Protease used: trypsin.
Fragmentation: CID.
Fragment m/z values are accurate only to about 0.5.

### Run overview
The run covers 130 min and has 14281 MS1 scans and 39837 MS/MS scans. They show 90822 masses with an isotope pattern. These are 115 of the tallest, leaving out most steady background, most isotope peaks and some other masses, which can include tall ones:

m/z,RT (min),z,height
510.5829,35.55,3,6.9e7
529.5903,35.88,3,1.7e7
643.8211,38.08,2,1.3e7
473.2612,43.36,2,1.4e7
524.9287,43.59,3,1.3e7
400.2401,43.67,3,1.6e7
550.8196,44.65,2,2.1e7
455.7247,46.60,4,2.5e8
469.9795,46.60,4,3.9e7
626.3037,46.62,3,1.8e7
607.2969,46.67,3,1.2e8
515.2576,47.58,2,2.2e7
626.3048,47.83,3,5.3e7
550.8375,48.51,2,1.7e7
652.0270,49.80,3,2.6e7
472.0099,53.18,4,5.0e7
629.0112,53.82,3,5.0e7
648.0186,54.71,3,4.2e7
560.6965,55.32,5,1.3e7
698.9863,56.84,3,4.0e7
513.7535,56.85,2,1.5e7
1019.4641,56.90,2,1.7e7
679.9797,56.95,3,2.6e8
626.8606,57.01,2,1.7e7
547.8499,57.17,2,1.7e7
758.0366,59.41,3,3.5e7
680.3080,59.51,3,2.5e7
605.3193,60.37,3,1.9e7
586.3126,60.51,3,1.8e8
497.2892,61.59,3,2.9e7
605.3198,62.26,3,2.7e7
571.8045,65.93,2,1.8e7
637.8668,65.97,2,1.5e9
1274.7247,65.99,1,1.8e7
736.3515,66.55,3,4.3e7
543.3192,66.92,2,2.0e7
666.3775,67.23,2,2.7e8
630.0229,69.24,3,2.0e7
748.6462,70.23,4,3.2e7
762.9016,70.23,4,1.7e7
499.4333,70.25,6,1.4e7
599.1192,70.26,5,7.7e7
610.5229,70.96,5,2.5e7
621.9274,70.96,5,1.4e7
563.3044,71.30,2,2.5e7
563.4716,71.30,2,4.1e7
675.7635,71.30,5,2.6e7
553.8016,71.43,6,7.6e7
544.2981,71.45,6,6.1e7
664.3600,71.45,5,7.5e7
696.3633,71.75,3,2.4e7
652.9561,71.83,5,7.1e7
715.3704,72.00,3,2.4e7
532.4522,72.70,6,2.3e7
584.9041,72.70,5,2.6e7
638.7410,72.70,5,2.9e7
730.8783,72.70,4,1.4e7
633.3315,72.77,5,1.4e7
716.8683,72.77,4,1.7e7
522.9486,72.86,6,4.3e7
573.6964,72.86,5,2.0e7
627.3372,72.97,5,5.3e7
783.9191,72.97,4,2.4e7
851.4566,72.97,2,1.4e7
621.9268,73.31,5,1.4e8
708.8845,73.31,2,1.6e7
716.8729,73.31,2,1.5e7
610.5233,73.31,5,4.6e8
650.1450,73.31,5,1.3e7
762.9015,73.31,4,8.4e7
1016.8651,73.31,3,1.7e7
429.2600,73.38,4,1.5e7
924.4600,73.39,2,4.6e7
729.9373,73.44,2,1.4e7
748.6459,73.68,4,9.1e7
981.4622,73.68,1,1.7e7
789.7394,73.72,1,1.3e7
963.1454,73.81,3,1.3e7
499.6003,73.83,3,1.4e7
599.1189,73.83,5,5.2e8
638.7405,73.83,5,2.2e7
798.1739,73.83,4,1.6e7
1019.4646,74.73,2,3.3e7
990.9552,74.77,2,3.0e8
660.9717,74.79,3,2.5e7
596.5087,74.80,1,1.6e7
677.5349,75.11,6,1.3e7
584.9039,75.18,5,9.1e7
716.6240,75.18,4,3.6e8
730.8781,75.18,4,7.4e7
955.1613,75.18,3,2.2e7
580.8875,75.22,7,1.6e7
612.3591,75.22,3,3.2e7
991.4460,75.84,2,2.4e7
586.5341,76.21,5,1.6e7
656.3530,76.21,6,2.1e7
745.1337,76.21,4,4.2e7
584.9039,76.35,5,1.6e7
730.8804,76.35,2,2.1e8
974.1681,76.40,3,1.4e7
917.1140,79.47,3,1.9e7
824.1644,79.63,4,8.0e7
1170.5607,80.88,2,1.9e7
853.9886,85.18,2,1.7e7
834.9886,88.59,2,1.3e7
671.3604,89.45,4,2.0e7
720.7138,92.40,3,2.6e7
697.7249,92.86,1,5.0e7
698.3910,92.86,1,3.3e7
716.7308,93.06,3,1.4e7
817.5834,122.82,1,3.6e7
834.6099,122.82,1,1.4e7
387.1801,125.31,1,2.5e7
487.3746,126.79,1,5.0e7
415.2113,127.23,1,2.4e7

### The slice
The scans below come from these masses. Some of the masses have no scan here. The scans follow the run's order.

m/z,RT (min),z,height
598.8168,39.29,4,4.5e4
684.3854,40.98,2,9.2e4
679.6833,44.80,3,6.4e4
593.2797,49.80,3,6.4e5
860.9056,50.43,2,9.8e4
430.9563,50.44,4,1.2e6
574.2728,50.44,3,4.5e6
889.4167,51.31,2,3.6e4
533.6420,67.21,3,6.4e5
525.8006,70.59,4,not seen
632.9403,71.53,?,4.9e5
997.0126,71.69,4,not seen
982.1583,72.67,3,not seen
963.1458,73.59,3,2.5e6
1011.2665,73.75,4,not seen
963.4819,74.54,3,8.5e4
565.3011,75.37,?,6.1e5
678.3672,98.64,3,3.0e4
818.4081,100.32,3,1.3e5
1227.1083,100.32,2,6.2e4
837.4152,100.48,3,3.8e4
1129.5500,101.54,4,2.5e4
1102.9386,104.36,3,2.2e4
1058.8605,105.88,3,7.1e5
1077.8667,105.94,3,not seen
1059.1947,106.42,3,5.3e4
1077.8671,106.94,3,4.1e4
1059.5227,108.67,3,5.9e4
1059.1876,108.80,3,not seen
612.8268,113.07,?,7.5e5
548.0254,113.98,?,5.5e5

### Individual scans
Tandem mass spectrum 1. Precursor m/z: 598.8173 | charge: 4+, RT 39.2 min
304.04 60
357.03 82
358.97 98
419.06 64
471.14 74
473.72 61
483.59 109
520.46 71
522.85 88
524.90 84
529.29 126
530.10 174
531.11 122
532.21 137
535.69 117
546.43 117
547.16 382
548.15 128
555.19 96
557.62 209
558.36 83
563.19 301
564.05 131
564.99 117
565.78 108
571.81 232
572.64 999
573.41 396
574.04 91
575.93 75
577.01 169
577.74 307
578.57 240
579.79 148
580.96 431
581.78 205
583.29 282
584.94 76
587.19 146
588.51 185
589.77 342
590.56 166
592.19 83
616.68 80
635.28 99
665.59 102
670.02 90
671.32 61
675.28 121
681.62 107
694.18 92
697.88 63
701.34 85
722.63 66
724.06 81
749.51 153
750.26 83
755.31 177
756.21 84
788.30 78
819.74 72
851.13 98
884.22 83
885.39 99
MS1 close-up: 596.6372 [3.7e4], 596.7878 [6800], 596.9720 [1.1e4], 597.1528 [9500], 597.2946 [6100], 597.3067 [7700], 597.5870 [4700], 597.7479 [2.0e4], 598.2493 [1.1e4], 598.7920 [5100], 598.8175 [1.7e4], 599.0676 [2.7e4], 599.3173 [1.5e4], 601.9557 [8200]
Leading candidate: [Carbamidomethyl]-VRGC[Carbamidomethyl]PQEKEQSFTIKPVGFK
Probability: 55%
Next best: anything else (prob. 45%)
Matched peaks:
- 530.10: b4
- 547.16: y5
- 548.15: y5 M+1
- 635.28: b10^2
- 675.28: y6
- 755.31: b6 or y13^2
- 788.30: y7
- 819.74: y14^2
- 884.22: b7

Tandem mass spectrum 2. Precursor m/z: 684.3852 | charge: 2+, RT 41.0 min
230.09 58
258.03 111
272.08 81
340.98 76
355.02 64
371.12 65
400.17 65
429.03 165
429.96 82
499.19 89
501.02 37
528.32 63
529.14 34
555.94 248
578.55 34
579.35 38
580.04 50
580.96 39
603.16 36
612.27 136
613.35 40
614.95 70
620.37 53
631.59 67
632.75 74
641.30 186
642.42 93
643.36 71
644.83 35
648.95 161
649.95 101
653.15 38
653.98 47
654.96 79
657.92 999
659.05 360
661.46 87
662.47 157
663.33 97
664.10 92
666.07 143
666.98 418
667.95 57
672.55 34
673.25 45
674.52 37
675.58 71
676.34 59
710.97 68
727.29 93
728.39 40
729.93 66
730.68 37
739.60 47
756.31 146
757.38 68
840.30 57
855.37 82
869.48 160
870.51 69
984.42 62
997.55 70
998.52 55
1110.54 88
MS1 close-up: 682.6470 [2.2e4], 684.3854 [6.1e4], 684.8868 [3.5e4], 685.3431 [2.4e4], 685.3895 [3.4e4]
Leading candidate: [Carbamidomethyl]-AELQLDLQKPR
Probability: 65%
Next best: AE[Carbamidomethyl]LQLDLQKPR (prob. 5%); anything else (prob. 30%)
These differ only in where the modification sits.
Matched peaks, assuming the first:
- 230.09: a2
- 258.03: b2
- 272.08: y2
- 371.12: b3
- 400.17: y3
- 499.19: b4
- 528.32: y4
- 555.94: y9^2
- 612.27: b5
- 613.35: b5 M+1
- 620.37: y10^2
- 641.30: y5
- 642.42: y5 M+1
- 727.29: b6
- 728.39: b6 M+1
- 756.31: y6
- 757.38: y6 M+1
- 840.30: b7
- 869.48: y7
- 870.51: y7 M+1
- 997.55: y8
- 998.52: y8 M+1
- 1110.54: y9

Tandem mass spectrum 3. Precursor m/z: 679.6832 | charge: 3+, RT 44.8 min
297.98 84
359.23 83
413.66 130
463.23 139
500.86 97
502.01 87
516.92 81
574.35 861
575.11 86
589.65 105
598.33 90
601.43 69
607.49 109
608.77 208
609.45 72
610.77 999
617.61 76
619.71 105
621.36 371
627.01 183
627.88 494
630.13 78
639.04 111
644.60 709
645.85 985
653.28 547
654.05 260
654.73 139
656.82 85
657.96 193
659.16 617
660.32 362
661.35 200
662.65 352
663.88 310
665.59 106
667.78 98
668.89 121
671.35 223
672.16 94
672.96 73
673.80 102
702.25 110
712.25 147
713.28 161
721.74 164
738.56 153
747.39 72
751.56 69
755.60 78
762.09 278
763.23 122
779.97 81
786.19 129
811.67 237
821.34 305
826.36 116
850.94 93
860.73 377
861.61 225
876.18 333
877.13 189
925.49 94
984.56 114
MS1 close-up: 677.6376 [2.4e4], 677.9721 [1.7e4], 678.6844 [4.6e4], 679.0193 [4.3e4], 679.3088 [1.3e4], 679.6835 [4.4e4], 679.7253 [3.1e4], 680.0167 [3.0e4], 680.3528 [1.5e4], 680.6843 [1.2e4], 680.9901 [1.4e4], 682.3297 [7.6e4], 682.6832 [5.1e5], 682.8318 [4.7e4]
Leading candidate: unknown

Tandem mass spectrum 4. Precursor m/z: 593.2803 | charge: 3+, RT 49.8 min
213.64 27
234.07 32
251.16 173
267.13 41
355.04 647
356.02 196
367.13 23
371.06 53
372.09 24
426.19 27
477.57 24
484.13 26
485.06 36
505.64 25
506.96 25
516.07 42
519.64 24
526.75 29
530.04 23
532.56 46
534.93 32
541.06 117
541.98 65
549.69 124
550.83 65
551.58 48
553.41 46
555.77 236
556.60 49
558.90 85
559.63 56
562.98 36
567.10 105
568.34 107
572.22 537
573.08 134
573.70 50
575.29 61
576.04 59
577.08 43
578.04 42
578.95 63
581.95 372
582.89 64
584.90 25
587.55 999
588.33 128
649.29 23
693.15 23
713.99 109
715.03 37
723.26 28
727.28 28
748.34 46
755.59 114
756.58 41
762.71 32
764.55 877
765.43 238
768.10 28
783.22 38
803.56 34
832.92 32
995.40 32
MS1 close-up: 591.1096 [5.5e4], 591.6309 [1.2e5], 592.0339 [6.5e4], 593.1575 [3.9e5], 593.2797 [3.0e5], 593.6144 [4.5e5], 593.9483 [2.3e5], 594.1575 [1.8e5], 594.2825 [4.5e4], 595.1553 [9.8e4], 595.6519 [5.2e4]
Leading candidate: LHTDDELNWLDH[Carbamidomethyl]GR
Probability: 50%
Next best: LHTD[Carbamidomethyl]DELNWLDHGR (prob. 10%); anything else (prob. 40%)
These differ only in where the modification sits.
Matched peaks, assuming the first:
- 251.16: b2
- 426.19: y3
- 477.57: y7^2
- 541.06: y4
- 549.69: y13-H2O^3
- 555.77: y13^3
- 581.95: b5
- 582.89: b5 M+1
- 587.55: prec-H2O^3
- 693.15: b6-H2O
- 713.99: y11^2
- 755.59: y12-H2O^2 or y12-NH3^2
- 764.55: y12^2
- 832.92: y13^2

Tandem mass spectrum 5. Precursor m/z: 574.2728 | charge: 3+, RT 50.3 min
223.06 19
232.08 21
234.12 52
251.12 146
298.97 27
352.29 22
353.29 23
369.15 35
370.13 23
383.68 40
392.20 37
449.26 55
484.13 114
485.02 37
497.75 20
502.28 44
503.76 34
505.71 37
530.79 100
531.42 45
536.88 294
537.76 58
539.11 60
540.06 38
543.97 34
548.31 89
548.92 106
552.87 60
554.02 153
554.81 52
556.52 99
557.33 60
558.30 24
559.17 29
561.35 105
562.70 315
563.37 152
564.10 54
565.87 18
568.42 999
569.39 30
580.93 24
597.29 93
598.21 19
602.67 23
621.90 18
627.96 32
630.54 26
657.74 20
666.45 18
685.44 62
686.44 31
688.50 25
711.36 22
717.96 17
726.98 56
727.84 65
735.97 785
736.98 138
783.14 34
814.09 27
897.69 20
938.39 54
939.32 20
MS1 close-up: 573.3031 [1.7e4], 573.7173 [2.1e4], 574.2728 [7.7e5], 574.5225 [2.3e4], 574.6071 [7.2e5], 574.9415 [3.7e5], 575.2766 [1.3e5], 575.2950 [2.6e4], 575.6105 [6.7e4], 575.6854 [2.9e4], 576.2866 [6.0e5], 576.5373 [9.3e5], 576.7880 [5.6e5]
Leading candidate: LHTDDELNWLDHGR
Probability: 99%
Matched peaks:
- 232.08: y2
- 251.12: b2
- 369.15: y3
- 484.13: y4
- 485.02: y4 M+1
- 505.71: y8^2
- 530.79: y13-H2O^3
- 536.88: y13^3
- 561.35: y9-H2O^2
- 562.70: b9^2
- 568.42: prec-H2O^3
- 597.29: y5
- 598.21: y5 M+1
- 627.96: y10^2
- 685.44: y11^2
- 711.36: b6
- 735.97: y12^2
- 938.39: b8
- 939.32: b8 M+1

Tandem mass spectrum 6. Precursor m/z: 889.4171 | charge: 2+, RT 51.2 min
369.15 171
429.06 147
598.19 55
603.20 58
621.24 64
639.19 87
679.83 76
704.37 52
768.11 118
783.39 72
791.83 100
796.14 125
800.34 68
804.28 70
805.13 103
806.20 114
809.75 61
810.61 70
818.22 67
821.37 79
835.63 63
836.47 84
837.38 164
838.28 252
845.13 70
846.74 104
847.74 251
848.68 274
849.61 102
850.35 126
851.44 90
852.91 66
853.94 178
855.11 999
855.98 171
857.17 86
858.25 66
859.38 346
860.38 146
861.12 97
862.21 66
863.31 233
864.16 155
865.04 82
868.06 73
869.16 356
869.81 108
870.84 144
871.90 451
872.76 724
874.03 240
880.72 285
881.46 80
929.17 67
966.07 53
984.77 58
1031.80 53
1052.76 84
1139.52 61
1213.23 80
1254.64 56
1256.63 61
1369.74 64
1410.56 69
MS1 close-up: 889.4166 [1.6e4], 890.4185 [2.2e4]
Leading candidate: [Carbamidomethyl]-LHTDDELNWLDHGR
Probability: 35%
Next best: anything else (prob. 65%)
Matched peaks:
- 369.15: y3
- 621.24: b5-H2O
- 639.19: b5
- 768.11: b6
- 783.39: y6
- 804.28: y13^2
- 863.31: b7-H2O
- 864.16: b7-H2O M+1
- 880.72: prec-H2O^2
- 881.46: b7
- 1139.52: y9
- 1254.64: y10
- 1369.74: y11

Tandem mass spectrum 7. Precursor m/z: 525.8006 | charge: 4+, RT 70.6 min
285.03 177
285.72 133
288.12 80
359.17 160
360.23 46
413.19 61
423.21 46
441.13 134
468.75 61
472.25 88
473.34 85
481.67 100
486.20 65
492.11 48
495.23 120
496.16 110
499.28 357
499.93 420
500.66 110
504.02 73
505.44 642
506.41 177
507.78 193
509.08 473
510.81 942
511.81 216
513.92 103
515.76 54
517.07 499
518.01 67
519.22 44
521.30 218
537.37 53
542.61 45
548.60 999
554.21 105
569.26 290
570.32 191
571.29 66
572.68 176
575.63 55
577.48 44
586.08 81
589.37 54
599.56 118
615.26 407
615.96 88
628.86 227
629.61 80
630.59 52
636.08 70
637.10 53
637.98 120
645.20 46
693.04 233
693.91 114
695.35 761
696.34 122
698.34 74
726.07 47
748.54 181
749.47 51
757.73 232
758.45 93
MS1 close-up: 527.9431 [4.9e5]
Leading candidate: QESLLSRFEALKEPLAIR
Probability: 99%
Matched peaks:
- 288.12: y2
- 359.17: y3
- 360.23: y3 M+1
- 472.25: y4
- 510.81: y13^3
- 548.60: y14^3
- 569.26: y5
- 615.26: y16^3
- 637.98: b11^2
- 693.04: b12-H2O^2
- 698.34: y6

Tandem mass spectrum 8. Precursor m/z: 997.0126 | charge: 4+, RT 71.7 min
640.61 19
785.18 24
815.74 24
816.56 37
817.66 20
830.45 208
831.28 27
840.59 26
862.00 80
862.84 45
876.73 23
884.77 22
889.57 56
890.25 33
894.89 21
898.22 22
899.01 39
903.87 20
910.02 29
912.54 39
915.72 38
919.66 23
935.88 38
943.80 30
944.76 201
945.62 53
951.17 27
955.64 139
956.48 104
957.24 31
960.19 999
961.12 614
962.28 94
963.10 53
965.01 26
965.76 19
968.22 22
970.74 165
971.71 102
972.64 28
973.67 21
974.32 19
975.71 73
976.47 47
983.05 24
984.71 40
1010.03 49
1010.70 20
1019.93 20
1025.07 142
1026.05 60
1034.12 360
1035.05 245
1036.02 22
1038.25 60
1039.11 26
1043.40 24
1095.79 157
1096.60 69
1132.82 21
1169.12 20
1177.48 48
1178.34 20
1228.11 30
Leading candidate: FVPREEGPYEVEVTYDGVPVPGSPFPLEAVAPTKPSK
Probability: 90%
Matched peaks:
- 862.00: y17^2
- 912.54: b8
- 960.19: y19^2
- 1025.07: b18-H2O^2
- 1034.12: b18^2
- 1095.79: y22^2

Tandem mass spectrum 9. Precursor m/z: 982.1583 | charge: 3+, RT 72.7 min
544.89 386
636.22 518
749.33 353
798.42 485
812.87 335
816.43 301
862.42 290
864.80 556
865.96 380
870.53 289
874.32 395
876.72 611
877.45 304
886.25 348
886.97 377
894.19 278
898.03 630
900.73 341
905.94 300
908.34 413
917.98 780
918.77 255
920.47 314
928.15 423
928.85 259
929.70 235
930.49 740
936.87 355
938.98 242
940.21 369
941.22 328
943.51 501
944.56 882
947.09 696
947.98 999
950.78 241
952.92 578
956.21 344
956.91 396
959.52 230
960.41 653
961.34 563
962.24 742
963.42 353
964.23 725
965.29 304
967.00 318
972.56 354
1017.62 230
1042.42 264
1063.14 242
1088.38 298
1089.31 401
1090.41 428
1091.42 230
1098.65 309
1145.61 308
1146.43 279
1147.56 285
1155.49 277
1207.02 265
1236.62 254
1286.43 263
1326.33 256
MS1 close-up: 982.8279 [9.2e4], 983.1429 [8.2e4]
Leading candidate: FFYSDQNVD[Carbamidomethyl]SRDPVQLNLLYVQAR
Probability: 25%
Next best: [Carbamidomethyl]-FFYSDQNVDSRDPVQLNLLYVQAR (prob. 10%); anything else (prob. 65%)
These differ only in where the modification sits.
Matched peaks, assuming the first:
- 544.89: b4
- 636.22: y5
- 749.33: y6
- 862.42: y7
- 886.25: y15^2
- 928.15: b15^2
- 972.56: y16^2
- 1042.42: b17^2
- 1089.31: y9
- 1098.65: b18^2
- 1236.62: b20^2
- 1286.43: b21^2

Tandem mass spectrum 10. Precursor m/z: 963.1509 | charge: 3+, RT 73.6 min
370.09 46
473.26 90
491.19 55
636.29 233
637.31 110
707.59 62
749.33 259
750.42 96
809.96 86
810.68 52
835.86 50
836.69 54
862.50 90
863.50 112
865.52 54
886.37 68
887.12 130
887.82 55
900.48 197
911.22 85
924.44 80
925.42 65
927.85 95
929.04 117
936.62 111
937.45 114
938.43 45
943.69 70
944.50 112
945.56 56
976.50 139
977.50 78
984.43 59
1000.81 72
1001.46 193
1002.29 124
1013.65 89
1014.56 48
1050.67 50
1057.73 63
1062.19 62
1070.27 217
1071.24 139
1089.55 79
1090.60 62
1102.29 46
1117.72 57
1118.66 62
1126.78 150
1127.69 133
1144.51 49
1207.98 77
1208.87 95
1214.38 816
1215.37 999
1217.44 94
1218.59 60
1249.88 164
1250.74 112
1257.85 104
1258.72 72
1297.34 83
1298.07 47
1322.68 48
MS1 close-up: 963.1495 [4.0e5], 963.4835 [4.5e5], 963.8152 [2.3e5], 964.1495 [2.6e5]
Leading candidate: FFYSDQNVDSRDPVQLNLLYVQAR
Probability: 99%
Matched peaks:
- 473.26: y4
- 636.29: y5
- 637.31: y5 M+1
- 707.59: y12^2
- 749.33: y6
- 750.42: y6 M+1
- 835.86: b14^2
- 862.50: y7
- 886.37: y15^2
- 944.50: y16^2
- 976.50: y8
- 977.50: y8 M+1
- 1001.46: b8
- 1002.29: b8 M+1
- 1013.65: b17^2
- 1050.67: y18^2
- 1070.27: b18^2
- 1089.55: y9
- 1090.60: y9 M+1
- 1126.78: b19^2
- 1207.98: b20^2
- 1215.37: y21^2
- 1217.44: y10
- 1218.59: y10 M+1
- 1257.85: b21^2
- 1297.34: y22^2

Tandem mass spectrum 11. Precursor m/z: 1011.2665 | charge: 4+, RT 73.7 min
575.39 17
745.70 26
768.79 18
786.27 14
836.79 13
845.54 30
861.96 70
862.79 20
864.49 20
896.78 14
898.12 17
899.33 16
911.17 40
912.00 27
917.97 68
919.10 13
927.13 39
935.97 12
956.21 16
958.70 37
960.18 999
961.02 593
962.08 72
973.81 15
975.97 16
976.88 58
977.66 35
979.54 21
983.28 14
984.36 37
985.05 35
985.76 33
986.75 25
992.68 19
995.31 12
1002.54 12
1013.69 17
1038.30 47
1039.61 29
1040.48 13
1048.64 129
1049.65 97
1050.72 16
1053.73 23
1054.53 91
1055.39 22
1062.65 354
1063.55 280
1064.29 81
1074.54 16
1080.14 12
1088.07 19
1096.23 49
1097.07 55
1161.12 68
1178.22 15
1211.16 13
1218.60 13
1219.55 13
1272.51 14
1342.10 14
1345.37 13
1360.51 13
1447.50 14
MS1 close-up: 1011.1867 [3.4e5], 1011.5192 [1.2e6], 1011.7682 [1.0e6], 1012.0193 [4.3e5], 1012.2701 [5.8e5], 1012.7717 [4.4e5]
Leading candidate: [Carbamidomethyl]-FVPREEGPYEVEVTYDGVPVPGSPFPLEAVAPTKPSK
Probability: 20%
Next best: FVPREEGPYE[Carbamidomethyl]VEVTYDGVPVPGSPFPLEAVAPTKPSK (prob. 5%); anything else (prob. 75%)
These differ only in where the modification sits.
Matched peaks, assuming the first:
- 845.54: b14^2
- 861.96: y17^2
- 927.13: b15^2
- 960.18: y19^2
- 984.36: b16^2
- 1038.30: y21^2
- 1062.65: b18^2

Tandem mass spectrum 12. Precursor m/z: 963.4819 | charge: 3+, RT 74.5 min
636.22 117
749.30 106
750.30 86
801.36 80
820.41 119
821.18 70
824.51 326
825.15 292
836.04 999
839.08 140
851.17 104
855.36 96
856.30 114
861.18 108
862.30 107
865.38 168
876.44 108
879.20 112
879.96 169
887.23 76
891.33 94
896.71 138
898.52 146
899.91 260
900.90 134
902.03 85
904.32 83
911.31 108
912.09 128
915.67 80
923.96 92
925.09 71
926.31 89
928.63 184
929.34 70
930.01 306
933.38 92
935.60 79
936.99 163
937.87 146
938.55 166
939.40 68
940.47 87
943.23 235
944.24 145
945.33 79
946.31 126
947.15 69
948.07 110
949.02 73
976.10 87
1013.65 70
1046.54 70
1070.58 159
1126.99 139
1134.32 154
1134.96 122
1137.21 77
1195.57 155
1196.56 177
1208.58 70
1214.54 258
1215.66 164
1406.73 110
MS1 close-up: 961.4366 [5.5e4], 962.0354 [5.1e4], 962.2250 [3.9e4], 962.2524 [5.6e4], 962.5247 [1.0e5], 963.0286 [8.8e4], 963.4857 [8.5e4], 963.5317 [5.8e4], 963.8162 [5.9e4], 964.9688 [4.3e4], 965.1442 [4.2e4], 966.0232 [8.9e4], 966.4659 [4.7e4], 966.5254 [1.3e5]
Leading candidate: FFYSDQNVDSRDPVQLN[Deamidated]LLYVQAR
Probability: 40%
Next best: FFYSDQNVDSRDPVQ[Deamidated]LNLLYVQAR (prob. 15%); FFYSDQNVDSRDPVQLNLLYVQAR with an M+1 precursor (prob. 10%); anything else (prob. 35%)
Matched peaks, assuming the first:
- 636.22: y5
- 749.30: y6
- 836.04: b14^2
- 887.23: y15^2
- 899.91: b15^2
- 935.60: y16-H2O^2
- 1070.58: b18^2
- 1126.99: b19^2
- 1208.58: b20^2

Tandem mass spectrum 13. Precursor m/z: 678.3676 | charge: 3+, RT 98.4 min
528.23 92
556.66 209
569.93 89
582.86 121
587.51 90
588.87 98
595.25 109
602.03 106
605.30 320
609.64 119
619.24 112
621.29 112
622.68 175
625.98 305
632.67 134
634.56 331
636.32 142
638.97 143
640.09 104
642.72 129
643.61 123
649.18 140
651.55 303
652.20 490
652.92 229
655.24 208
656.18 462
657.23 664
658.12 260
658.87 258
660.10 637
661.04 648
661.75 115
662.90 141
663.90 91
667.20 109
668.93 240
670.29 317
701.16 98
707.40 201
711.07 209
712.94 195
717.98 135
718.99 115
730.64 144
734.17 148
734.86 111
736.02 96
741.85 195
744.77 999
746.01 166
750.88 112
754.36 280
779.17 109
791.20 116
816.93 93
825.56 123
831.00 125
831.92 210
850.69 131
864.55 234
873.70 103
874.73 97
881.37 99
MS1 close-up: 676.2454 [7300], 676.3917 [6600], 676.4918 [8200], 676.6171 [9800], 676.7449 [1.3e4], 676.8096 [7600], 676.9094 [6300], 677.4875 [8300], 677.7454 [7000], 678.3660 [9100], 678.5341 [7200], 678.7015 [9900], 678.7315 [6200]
Leading candidate: EPRGLSAASPPLAETGAPRR
Probability: 90%
Matched peaks:
- 582.86: y11^2
- 588.87: b12^2
- 657.23: y6
- 658.12: y6 M+1
- 661.75: y13^2

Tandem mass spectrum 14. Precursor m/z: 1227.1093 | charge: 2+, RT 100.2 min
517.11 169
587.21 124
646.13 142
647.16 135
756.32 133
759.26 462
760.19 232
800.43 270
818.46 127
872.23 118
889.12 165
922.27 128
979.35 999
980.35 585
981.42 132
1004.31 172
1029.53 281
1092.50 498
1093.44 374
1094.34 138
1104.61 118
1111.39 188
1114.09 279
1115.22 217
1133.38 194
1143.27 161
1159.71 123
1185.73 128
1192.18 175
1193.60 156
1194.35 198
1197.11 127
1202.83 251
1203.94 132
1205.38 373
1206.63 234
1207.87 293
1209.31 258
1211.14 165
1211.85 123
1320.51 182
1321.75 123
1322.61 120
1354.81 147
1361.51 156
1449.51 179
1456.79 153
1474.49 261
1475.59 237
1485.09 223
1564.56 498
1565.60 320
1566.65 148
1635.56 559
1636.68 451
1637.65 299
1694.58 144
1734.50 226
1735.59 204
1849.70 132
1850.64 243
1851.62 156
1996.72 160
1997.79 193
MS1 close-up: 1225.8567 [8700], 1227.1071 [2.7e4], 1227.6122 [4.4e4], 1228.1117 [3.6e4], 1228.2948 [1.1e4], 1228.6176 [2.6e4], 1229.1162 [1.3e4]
Leading candidate: VGQTAFDVADEDILGYLEELQK
Probability: 99%
Matched peaks:
- 517.11: y4
- 587.21: b6-NH3
- 646.13: y5
- 759.26: y6
- 760.19: y6 M+1
- 818.46: y14^2
- 872.23: b9-NH3
- 889.12: b9
- 922.27: y7
- 979.35: y8
- 980.35: y8 M+1
- 1004.31: b10
- 1092.50: y9
- 1093.44: y9 M+1
- 1133.38: b11
- 1205.38: y10
- 1320.51: y11
- 1361.51: b13
- 1449.51: y12
- 1474.49: b14
- 1475.59: b14 M+1
- 1564.56: y13
- 1565.60: y13 M+1
- 1635.56: y14
- 1636.68: y14 M+1
- 1694.58: b16
- 1849.70: y16
- 1996.72: y17
- 1997.79: y17 M+1

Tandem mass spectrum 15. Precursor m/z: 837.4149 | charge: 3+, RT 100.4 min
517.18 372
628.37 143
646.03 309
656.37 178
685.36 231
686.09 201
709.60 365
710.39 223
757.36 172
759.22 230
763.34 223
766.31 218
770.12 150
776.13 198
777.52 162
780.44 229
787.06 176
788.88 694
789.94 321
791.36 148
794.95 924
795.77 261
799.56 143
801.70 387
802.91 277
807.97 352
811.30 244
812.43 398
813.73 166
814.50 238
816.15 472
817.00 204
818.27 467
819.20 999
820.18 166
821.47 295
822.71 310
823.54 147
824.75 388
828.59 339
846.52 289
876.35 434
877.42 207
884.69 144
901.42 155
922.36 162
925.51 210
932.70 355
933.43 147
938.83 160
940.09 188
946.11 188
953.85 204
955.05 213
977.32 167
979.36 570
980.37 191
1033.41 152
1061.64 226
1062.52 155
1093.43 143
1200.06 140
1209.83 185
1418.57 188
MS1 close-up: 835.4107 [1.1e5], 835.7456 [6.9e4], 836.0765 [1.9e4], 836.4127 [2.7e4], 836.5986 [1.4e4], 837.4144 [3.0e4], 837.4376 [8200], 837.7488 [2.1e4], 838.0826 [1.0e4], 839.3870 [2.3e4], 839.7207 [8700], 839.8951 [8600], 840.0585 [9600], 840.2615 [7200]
Leading candidate: no peptide assigned

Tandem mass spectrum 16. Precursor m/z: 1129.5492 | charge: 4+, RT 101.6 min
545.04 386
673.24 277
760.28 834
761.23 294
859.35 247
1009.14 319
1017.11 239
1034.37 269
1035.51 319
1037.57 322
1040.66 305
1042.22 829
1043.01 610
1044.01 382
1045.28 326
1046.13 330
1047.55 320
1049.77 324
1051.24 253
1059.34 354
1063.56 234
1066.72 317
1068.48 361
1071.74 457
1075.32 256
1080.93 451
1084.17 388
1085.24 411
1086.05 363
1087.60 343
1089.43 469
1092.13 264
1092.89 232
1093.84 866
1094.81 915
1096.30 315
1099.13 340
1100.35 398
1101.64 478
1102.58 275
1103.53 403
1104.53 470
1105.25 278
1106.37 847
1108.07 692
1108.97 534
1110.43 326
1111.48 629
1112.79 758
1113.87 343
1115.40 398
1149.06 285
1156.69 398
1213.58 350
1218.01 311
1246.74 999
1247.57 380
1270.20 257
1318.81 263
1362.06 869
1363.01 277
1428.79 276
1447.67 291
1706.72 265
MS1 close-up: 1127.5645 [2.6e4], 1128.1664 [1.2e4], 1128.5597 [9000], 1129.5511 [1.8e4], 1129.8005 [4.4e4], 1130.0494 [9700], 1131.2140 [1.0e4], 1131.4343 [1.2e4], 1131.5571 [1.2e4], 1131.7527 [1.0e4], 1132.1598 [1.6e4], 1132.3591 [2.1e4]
Leading candidate: DSGRDYVSQFESSSLGQQLNLNLLENWDTLGSTVSQLQER with an M+1 precursor
Probability: 35%
Next best: anything else (prob. 65%)
Matched peaks:
- 545.04: y4
- 673.24: y5
- 760.28: y6
- 761.23: y6 M+1
- 859.35: y7
- 1047.55: y9
- 1100.35: b20^2
- 1104.53: y10
- 1156.69: b21^2
- 1213.58: b22^2
- 1270.20: b23^2
- 1318.81: y12
- 1428.79: y25^2

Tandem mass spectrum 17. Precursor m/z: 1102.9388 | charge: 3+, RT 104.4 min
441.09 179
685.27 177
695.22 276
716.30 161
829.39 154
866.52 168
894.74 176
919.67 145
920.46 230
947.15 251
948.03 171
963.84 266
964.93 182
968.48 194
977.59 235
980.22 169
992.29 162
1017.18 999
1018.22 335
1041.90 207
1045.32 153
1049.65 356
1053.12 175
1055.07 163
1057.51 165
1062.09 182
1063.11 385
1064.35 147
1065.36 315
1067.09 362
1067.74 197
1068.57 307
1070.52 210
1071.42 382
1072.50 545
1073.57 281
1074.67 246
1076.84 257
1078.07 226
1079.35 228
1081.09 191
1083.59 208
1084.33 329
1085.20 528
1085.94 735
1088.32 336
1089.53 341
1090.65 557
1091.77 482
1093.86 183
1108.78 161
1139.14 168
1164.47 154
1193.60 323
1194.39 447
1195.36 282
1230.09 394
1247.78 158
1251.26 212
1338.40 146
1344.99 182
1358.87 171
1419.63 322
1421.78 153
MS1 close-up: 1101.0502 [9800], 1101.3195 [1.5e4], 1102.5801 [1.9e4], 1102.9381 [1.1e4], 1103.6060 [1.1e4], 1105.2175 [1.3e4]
Leading candidate: unknown

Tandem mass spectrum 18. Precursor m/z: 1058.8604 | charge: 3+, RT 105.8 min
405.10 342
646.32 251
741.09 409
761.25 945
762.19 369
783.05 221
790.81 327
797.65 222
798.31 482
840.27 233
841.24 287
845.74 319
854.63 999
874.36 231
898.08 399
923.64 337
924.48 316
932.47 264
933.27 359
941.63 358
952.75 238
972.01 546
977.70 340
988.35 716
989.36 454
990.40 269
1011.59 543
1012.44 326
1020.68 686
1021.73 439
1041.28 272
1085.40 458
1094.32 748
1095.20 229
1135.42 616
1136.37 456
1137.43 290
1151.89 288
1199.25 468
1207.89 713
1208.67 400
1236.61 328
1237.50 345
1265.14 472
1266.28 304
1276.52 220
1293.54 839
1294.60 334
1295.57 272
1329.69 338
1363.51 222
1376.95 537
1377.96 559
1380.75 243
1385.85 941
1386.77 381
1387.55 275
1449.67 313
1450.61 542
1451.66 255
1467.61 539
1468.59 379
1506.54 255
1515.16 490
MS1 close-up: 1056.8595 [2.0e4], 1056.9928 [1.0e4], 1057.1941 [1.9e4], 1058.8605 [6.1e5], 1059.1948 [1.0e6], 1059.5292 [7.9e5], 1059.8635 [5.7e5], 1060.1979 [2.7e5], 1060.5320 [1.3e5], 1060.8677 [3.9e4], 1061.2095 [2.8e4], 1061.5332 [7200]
Leading candidate: EDPLKDLNDLAQELISSGTFNIDQIEEK
Probability: 99%
Matched peaks:
- 405.10: y3
- 646.32: y5
- 761.25: y6
- 762.19: y6 M+1
- 790.81: y14^2
- 798.31: b14^2
- 854.63: b15^2
- 874.36: y7
- 898.08: b16^2
- 932.47: b17-H2O^2
- 941.63: b17^2
- 977.70: y26^3
- 988.35: y8
- 989.36: y8 M+1
- 1011.59: y18^2
- 1020.68: b19^2
- 1094.32: b20^2
- 1135.42: y9
- 1136.37: y9 M+1
- 1207.89: b22^2
- 1236.61: y10
- 1265.14: b23^2
- 1276.52: y11-NH3
- 1293.54: y11
- 1294.60: y11 M+1
- 1363.51: y12-NH3
- 1380.75: y12
- 1385.85: b25^2
- 1450.61: b26^2 or y13-NH3
- 1467.61: y13
- 1468.59: y13 M+1
- 1515.16: b27^2

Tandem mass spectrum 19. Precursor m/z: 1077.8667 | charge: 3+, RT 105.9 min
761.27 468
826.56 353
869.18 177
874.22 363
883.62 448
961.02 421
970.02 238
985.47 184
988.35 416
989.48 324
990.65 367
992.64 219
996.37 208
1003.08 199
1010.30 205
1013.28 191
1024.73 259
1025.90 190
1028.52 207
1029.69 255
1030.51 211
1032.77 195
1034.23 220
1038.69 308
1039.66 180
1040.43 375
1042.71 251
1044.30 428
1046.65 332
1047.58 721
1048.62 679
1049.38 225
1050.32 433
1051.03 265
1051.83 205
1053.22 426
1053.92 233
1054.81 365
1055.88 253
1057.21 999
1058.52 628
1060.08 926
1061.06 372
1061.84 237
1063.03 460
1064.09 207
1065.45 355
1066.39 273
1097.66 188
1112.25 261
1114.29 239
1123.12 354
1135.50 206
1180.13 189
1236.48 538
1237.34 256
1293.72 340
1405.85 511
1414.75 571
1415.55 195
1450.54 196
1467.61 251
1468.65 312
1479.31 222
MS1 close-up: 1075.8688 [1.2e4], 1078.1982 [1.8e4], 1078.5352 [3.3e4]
Leading candidate: unidentified

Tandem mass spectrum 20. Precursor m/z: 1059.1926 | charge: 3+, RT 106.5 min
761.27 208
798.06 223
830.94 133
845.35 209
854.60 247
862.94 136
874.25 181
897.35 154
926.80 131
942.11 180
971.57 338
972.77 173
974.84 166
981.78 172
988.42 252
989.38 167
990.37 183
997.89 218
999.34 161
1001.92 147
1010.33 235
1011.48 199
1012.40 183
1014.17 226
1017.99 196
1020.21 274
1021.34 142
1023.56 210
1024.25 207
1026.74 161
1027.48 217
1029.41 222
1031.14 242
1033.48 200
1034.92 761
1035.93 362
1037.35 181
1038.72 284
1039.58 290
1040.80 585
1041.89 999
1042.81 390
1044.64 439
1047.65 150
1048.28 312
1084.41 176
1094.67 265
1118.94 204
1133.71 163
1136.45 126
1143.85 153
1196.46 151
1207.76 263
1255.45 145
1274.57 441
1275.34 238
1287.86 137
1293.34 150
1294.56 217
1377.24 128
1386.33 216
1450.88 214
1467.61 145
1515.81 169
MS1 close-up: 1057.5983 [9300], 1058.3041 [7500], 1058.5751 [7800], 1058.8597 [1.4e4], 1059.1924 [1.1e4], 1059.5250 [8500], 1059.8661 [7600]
Leading candidate: EDPLKDLN[Deamidated]DLAQELISSGTFNIDQIEEK
Probability: 25%
Next best: EDPLKDLNDLAQELISSGTFNIDQIEEK with an M+1 precursor (prob. 25%); anything else (prob. 50%)
Matched peaks, assuming the first:
- 761.27: y6
- 942.11: b17^2
- 988.42: y8
- 989.38: y8 M+1
- 1094.67: b20^2
- 1386.33: b25^2
- 1450.88: b26^2
- 1467.61: y13

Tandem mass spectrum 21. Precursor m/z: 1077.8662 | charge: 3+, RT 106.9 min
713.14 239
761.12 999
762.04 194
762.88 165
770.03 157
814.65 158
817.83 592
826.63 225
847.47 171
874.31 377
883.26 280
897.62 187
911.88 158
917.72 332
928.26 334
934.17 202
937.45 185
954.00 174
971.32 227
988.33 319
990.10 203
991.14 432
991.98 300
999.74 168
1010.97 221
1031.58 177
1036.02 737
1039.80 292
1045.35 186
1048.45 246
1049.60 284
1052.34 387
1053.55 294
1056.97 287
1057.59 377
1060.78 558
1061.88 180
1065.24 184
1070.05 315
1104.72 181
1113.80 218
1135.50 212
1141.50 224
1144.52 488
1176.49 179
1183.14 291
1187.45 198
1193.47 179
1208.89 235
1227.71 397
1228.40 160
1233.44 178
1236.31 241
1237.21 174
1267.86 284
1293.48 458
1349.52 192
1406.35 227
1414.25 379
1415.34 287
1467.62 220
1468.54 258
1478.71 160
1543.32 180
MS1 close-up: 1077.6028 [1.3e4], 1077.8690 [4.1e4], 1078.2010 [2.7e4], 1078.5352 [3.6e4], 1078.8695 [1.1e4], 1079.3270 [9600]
Leading candidate: [Carbamidomethyl]-EDPLKDLNDLAQELISSGTFNIDQIEEK
Probability: 35%
Next best: EDPLKDLND[Carbamidomethyl]LAQELISSGTFNIDQIEEK (prob. 10%); EDPLKD[Carbamidomethyl]LNDLAQELISSGTFNIDQIEEK (prob. 5%); ED[Carbamidomethyl]PLKDLNDLAQELISSGTFNIDQIEEK (prob. 5%); anything else (prob. 45%)
These differ only in where the modification sits.
Matched peaks, assuming the first:
- 761.12: y6
- 762.04: y6 M+1
- 770.03: b13^2
- 826.63: b14^2
- 847.47: y15^2
- 874.31: y7
- 911.88: y16^2
- 988.33: y8
- 1135.50: y9
- 1193.47: b10-NH3
- 1236.31: y10 or b22^2
- 1293.48: y11
- 1414.25: b25^2
- 1467.62: y13
- 1478.71: b26^2
- 1543.32: b27^2

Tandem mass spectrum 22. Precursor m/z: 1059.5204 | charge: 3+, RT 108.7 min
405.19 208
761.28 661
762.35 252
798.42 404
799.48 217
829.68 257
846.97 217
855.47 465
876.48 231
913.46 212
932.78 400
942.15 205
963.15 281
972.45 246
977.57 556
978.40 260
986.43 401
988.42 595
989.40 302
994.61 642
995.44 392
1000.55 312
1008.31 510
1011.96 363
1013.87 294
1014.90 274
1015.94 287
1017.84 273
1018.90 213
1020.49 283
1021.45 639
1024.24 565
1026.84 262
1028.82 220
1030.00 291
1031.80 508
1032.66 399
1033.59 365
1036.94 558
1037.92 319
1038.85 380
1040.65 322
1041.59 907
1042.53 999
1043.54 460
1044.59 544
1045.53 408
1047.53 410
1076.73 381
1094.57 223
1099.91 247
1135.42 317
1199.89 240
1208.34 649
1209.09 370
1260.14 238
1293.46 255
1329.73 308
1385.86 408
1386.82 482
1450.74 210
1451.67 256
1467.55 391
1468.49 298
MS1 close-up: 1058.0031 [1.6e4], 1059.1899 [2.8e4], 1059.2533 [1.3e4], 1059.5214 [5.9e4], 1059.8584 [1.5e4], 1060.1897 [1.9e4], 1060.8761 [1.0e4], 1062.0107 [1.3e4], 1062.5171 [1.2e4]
Leading candidate: EDPLKDLN[Deamidated]DLAQELISSGTFNIDQIEEK with an M+1 precursor
Probability: 55%
Next best: EDPLKDLNDLAQ[Deamidated]ELISSGTFNIDQIEEK with an M+1 precursor (prob. 25%); EDPLKDLN[Deamidated]DLAQ[Deamidated]ELISSGTFNIDQIEEK (prob. 5%); anything else (prob. 15%)
Deamidation and a 13C precursor both add about 1 Da.
Matched peaks, assuming the first:
- 405.19: y3
- 761.28: y6
- 762.35: y6 M+1
- 798.42: b14^2
- 942.15: b17^2
- 988.42: y8
- 989.40: y8 M+1
- 1011.96: y18^2 or b19-H2O^2
- 1021.45: b19^2
- 1041.59: b9
- 1094.57: b20^2
- 1135.42: y9
- 1208.34: b22^2
- 1293.46: y11
- 1329.73: b24^2
- 1450.74: b26^2
- 1467.55: y13
- 1468.49: y13 M+1

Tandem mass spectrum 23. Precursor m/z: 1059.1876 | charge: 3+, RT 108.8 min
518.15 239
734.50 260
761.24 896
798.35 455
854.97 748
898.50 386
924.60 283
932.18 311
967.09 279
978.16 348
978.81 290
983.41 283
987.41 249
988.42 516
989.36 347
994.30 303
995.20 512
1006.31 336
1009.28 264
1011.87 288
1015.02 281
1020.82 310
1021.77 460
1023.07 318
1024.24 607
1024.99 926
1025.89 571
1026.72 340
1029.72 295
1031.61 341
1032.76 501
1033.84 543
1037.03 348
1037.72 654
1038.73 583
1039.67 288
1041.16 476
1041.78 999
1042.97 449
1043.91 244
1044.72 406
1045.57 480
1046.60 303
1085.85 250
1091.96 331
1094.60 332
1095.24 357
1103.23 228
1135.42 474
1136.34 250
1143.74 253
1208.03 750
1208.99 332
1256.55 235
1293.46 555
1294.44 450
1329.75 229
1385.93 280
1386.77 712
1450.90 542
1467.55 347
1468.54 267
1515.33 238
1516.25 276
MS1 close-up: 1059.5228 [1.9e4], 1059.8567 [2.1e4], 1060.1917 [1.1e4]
Compared with scan 18, this peptide measures about 0.98 Da heavier. Recurring here: scan 18's b22^2, b25^2, b27^2, y6, y8, y9, y11 and y13.
Leading candidate: EDPLKDLN[Deamidated]DLAQELISSGTFNIDQIEEK
Probability: 65%
Next best: EDPLKDLNDLAQ[Deamidated]ELISSGTFNIDQIEEK (prob. 10%); anything else (prob. 25%)
These differ only in where the modification sits.
Matched peaks, assuming the first:
- 518.15: y4
- 734.50: y13^2
- 761.24: y6
- 798.35: b14^2
- 854.97: b15^2
- 898.50: b16^2
- 967.09: y17-H2O^2
- 988.42: y8
- 989.36: y8 M+1
- 1011.87: y18^2 or b19-H2O^2
- 1020.82: b19^2
- 1094.60: b20^2
- 1135.42: y9
- 1136.34: y9 M+1
- 1208.03: b22^2
- 1256.55: b23-H2O^2
- 1293.46: y11
- 1294.44: y11 M+1
- 1329.75: b24^2
- 1385.93: b25^2
- 1450.90: b26^2
- 1467.55: y13
- 1468.54: y13 M+1
- 1515.33: b27^2

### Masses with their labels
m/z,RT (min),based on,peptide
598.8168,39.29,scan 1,[Carbamidomethyl]-VRGC[Carbamidomethyl]PQEKEQSFTIKPVGFK (uncertain)
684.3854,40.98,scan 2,[Carbamidomethyl]-AELQLDLQKPR (uncertain)
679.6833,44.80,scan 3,unlabelled
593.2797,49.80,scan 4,LHTDDELNWLDH[Carbamidomethyl]GR (uncertain)
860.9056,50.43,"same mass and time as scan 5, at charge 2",LHTDDELNWLDHGR
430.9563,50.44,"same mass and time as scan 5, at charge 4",LHTDDELNWLDHGR
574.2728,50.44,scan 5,LHTDDELNWLDHGR
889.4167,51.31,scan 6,[Carbamidomethyl]-LHTDDELNWLDHGR (only a guess)
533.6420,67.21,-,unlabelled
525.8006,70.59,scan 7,QESLLSRFEALKEPLAIR
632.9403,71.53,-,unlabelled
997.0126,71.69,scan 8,FVPREEGPYEVEVTYDGVPVPGSPFPLEAVAPTKPSK
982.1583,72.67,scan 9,FFYSDQNVD[Carbamidomethyl]SRDPVQLNLLYVQAR (only a guess)
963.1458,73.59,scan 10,FFYSDQNVDSRDPVQLNLLYVQAR
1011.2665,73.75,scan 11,[Carbamidomethyl]-FVPREEGPYEVEVTYDGVPVPGSPFPLEAVAPTKPSK (only a guess)
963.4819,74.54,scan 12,FFYSDQNVDSRDPVQLN[Deamidated]LLYVQAR (only a guess)
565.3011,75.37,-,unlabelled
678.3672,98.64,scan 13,EPRGLSAASPPLAETGAPRR
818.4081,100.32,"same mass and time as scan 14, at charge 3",VGQTAFDVADEDILGYLEELQK
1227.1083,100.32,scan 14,VGQTAFDVADEDILGYLEELQK
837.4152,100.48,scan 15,unlabelled
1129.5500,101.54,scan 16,DSGRDYVSQFESSSLGQQLNLNLLENWDTLGSTVSQLQER with an M+1 precursor (only a guess)
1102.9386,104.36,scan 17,unlabelled
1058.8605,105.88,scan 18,EDPLKDLNDLAQELISSGTFNIDQIEEK
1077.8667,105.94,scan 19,unlabelled
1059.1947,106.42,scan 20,EDPLKDLN[Deamidated]DLAQELISSGTFNIDQIEEK (only a guess)
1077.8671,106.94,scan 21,[Carbamidomethyl]-EDPLKDLNDLAQELISSGTFNIDQIEEK (only a guess)
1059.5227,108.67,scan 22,EDPLKDLN[Deamidated]DLAQELISSGTFNIDQIEEK with an M+1 precursor (uncertain)
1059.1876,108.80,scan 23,EDPLKDLN[Deamidated]DLAQELISSGTFNIDQIEEK (uncertain)
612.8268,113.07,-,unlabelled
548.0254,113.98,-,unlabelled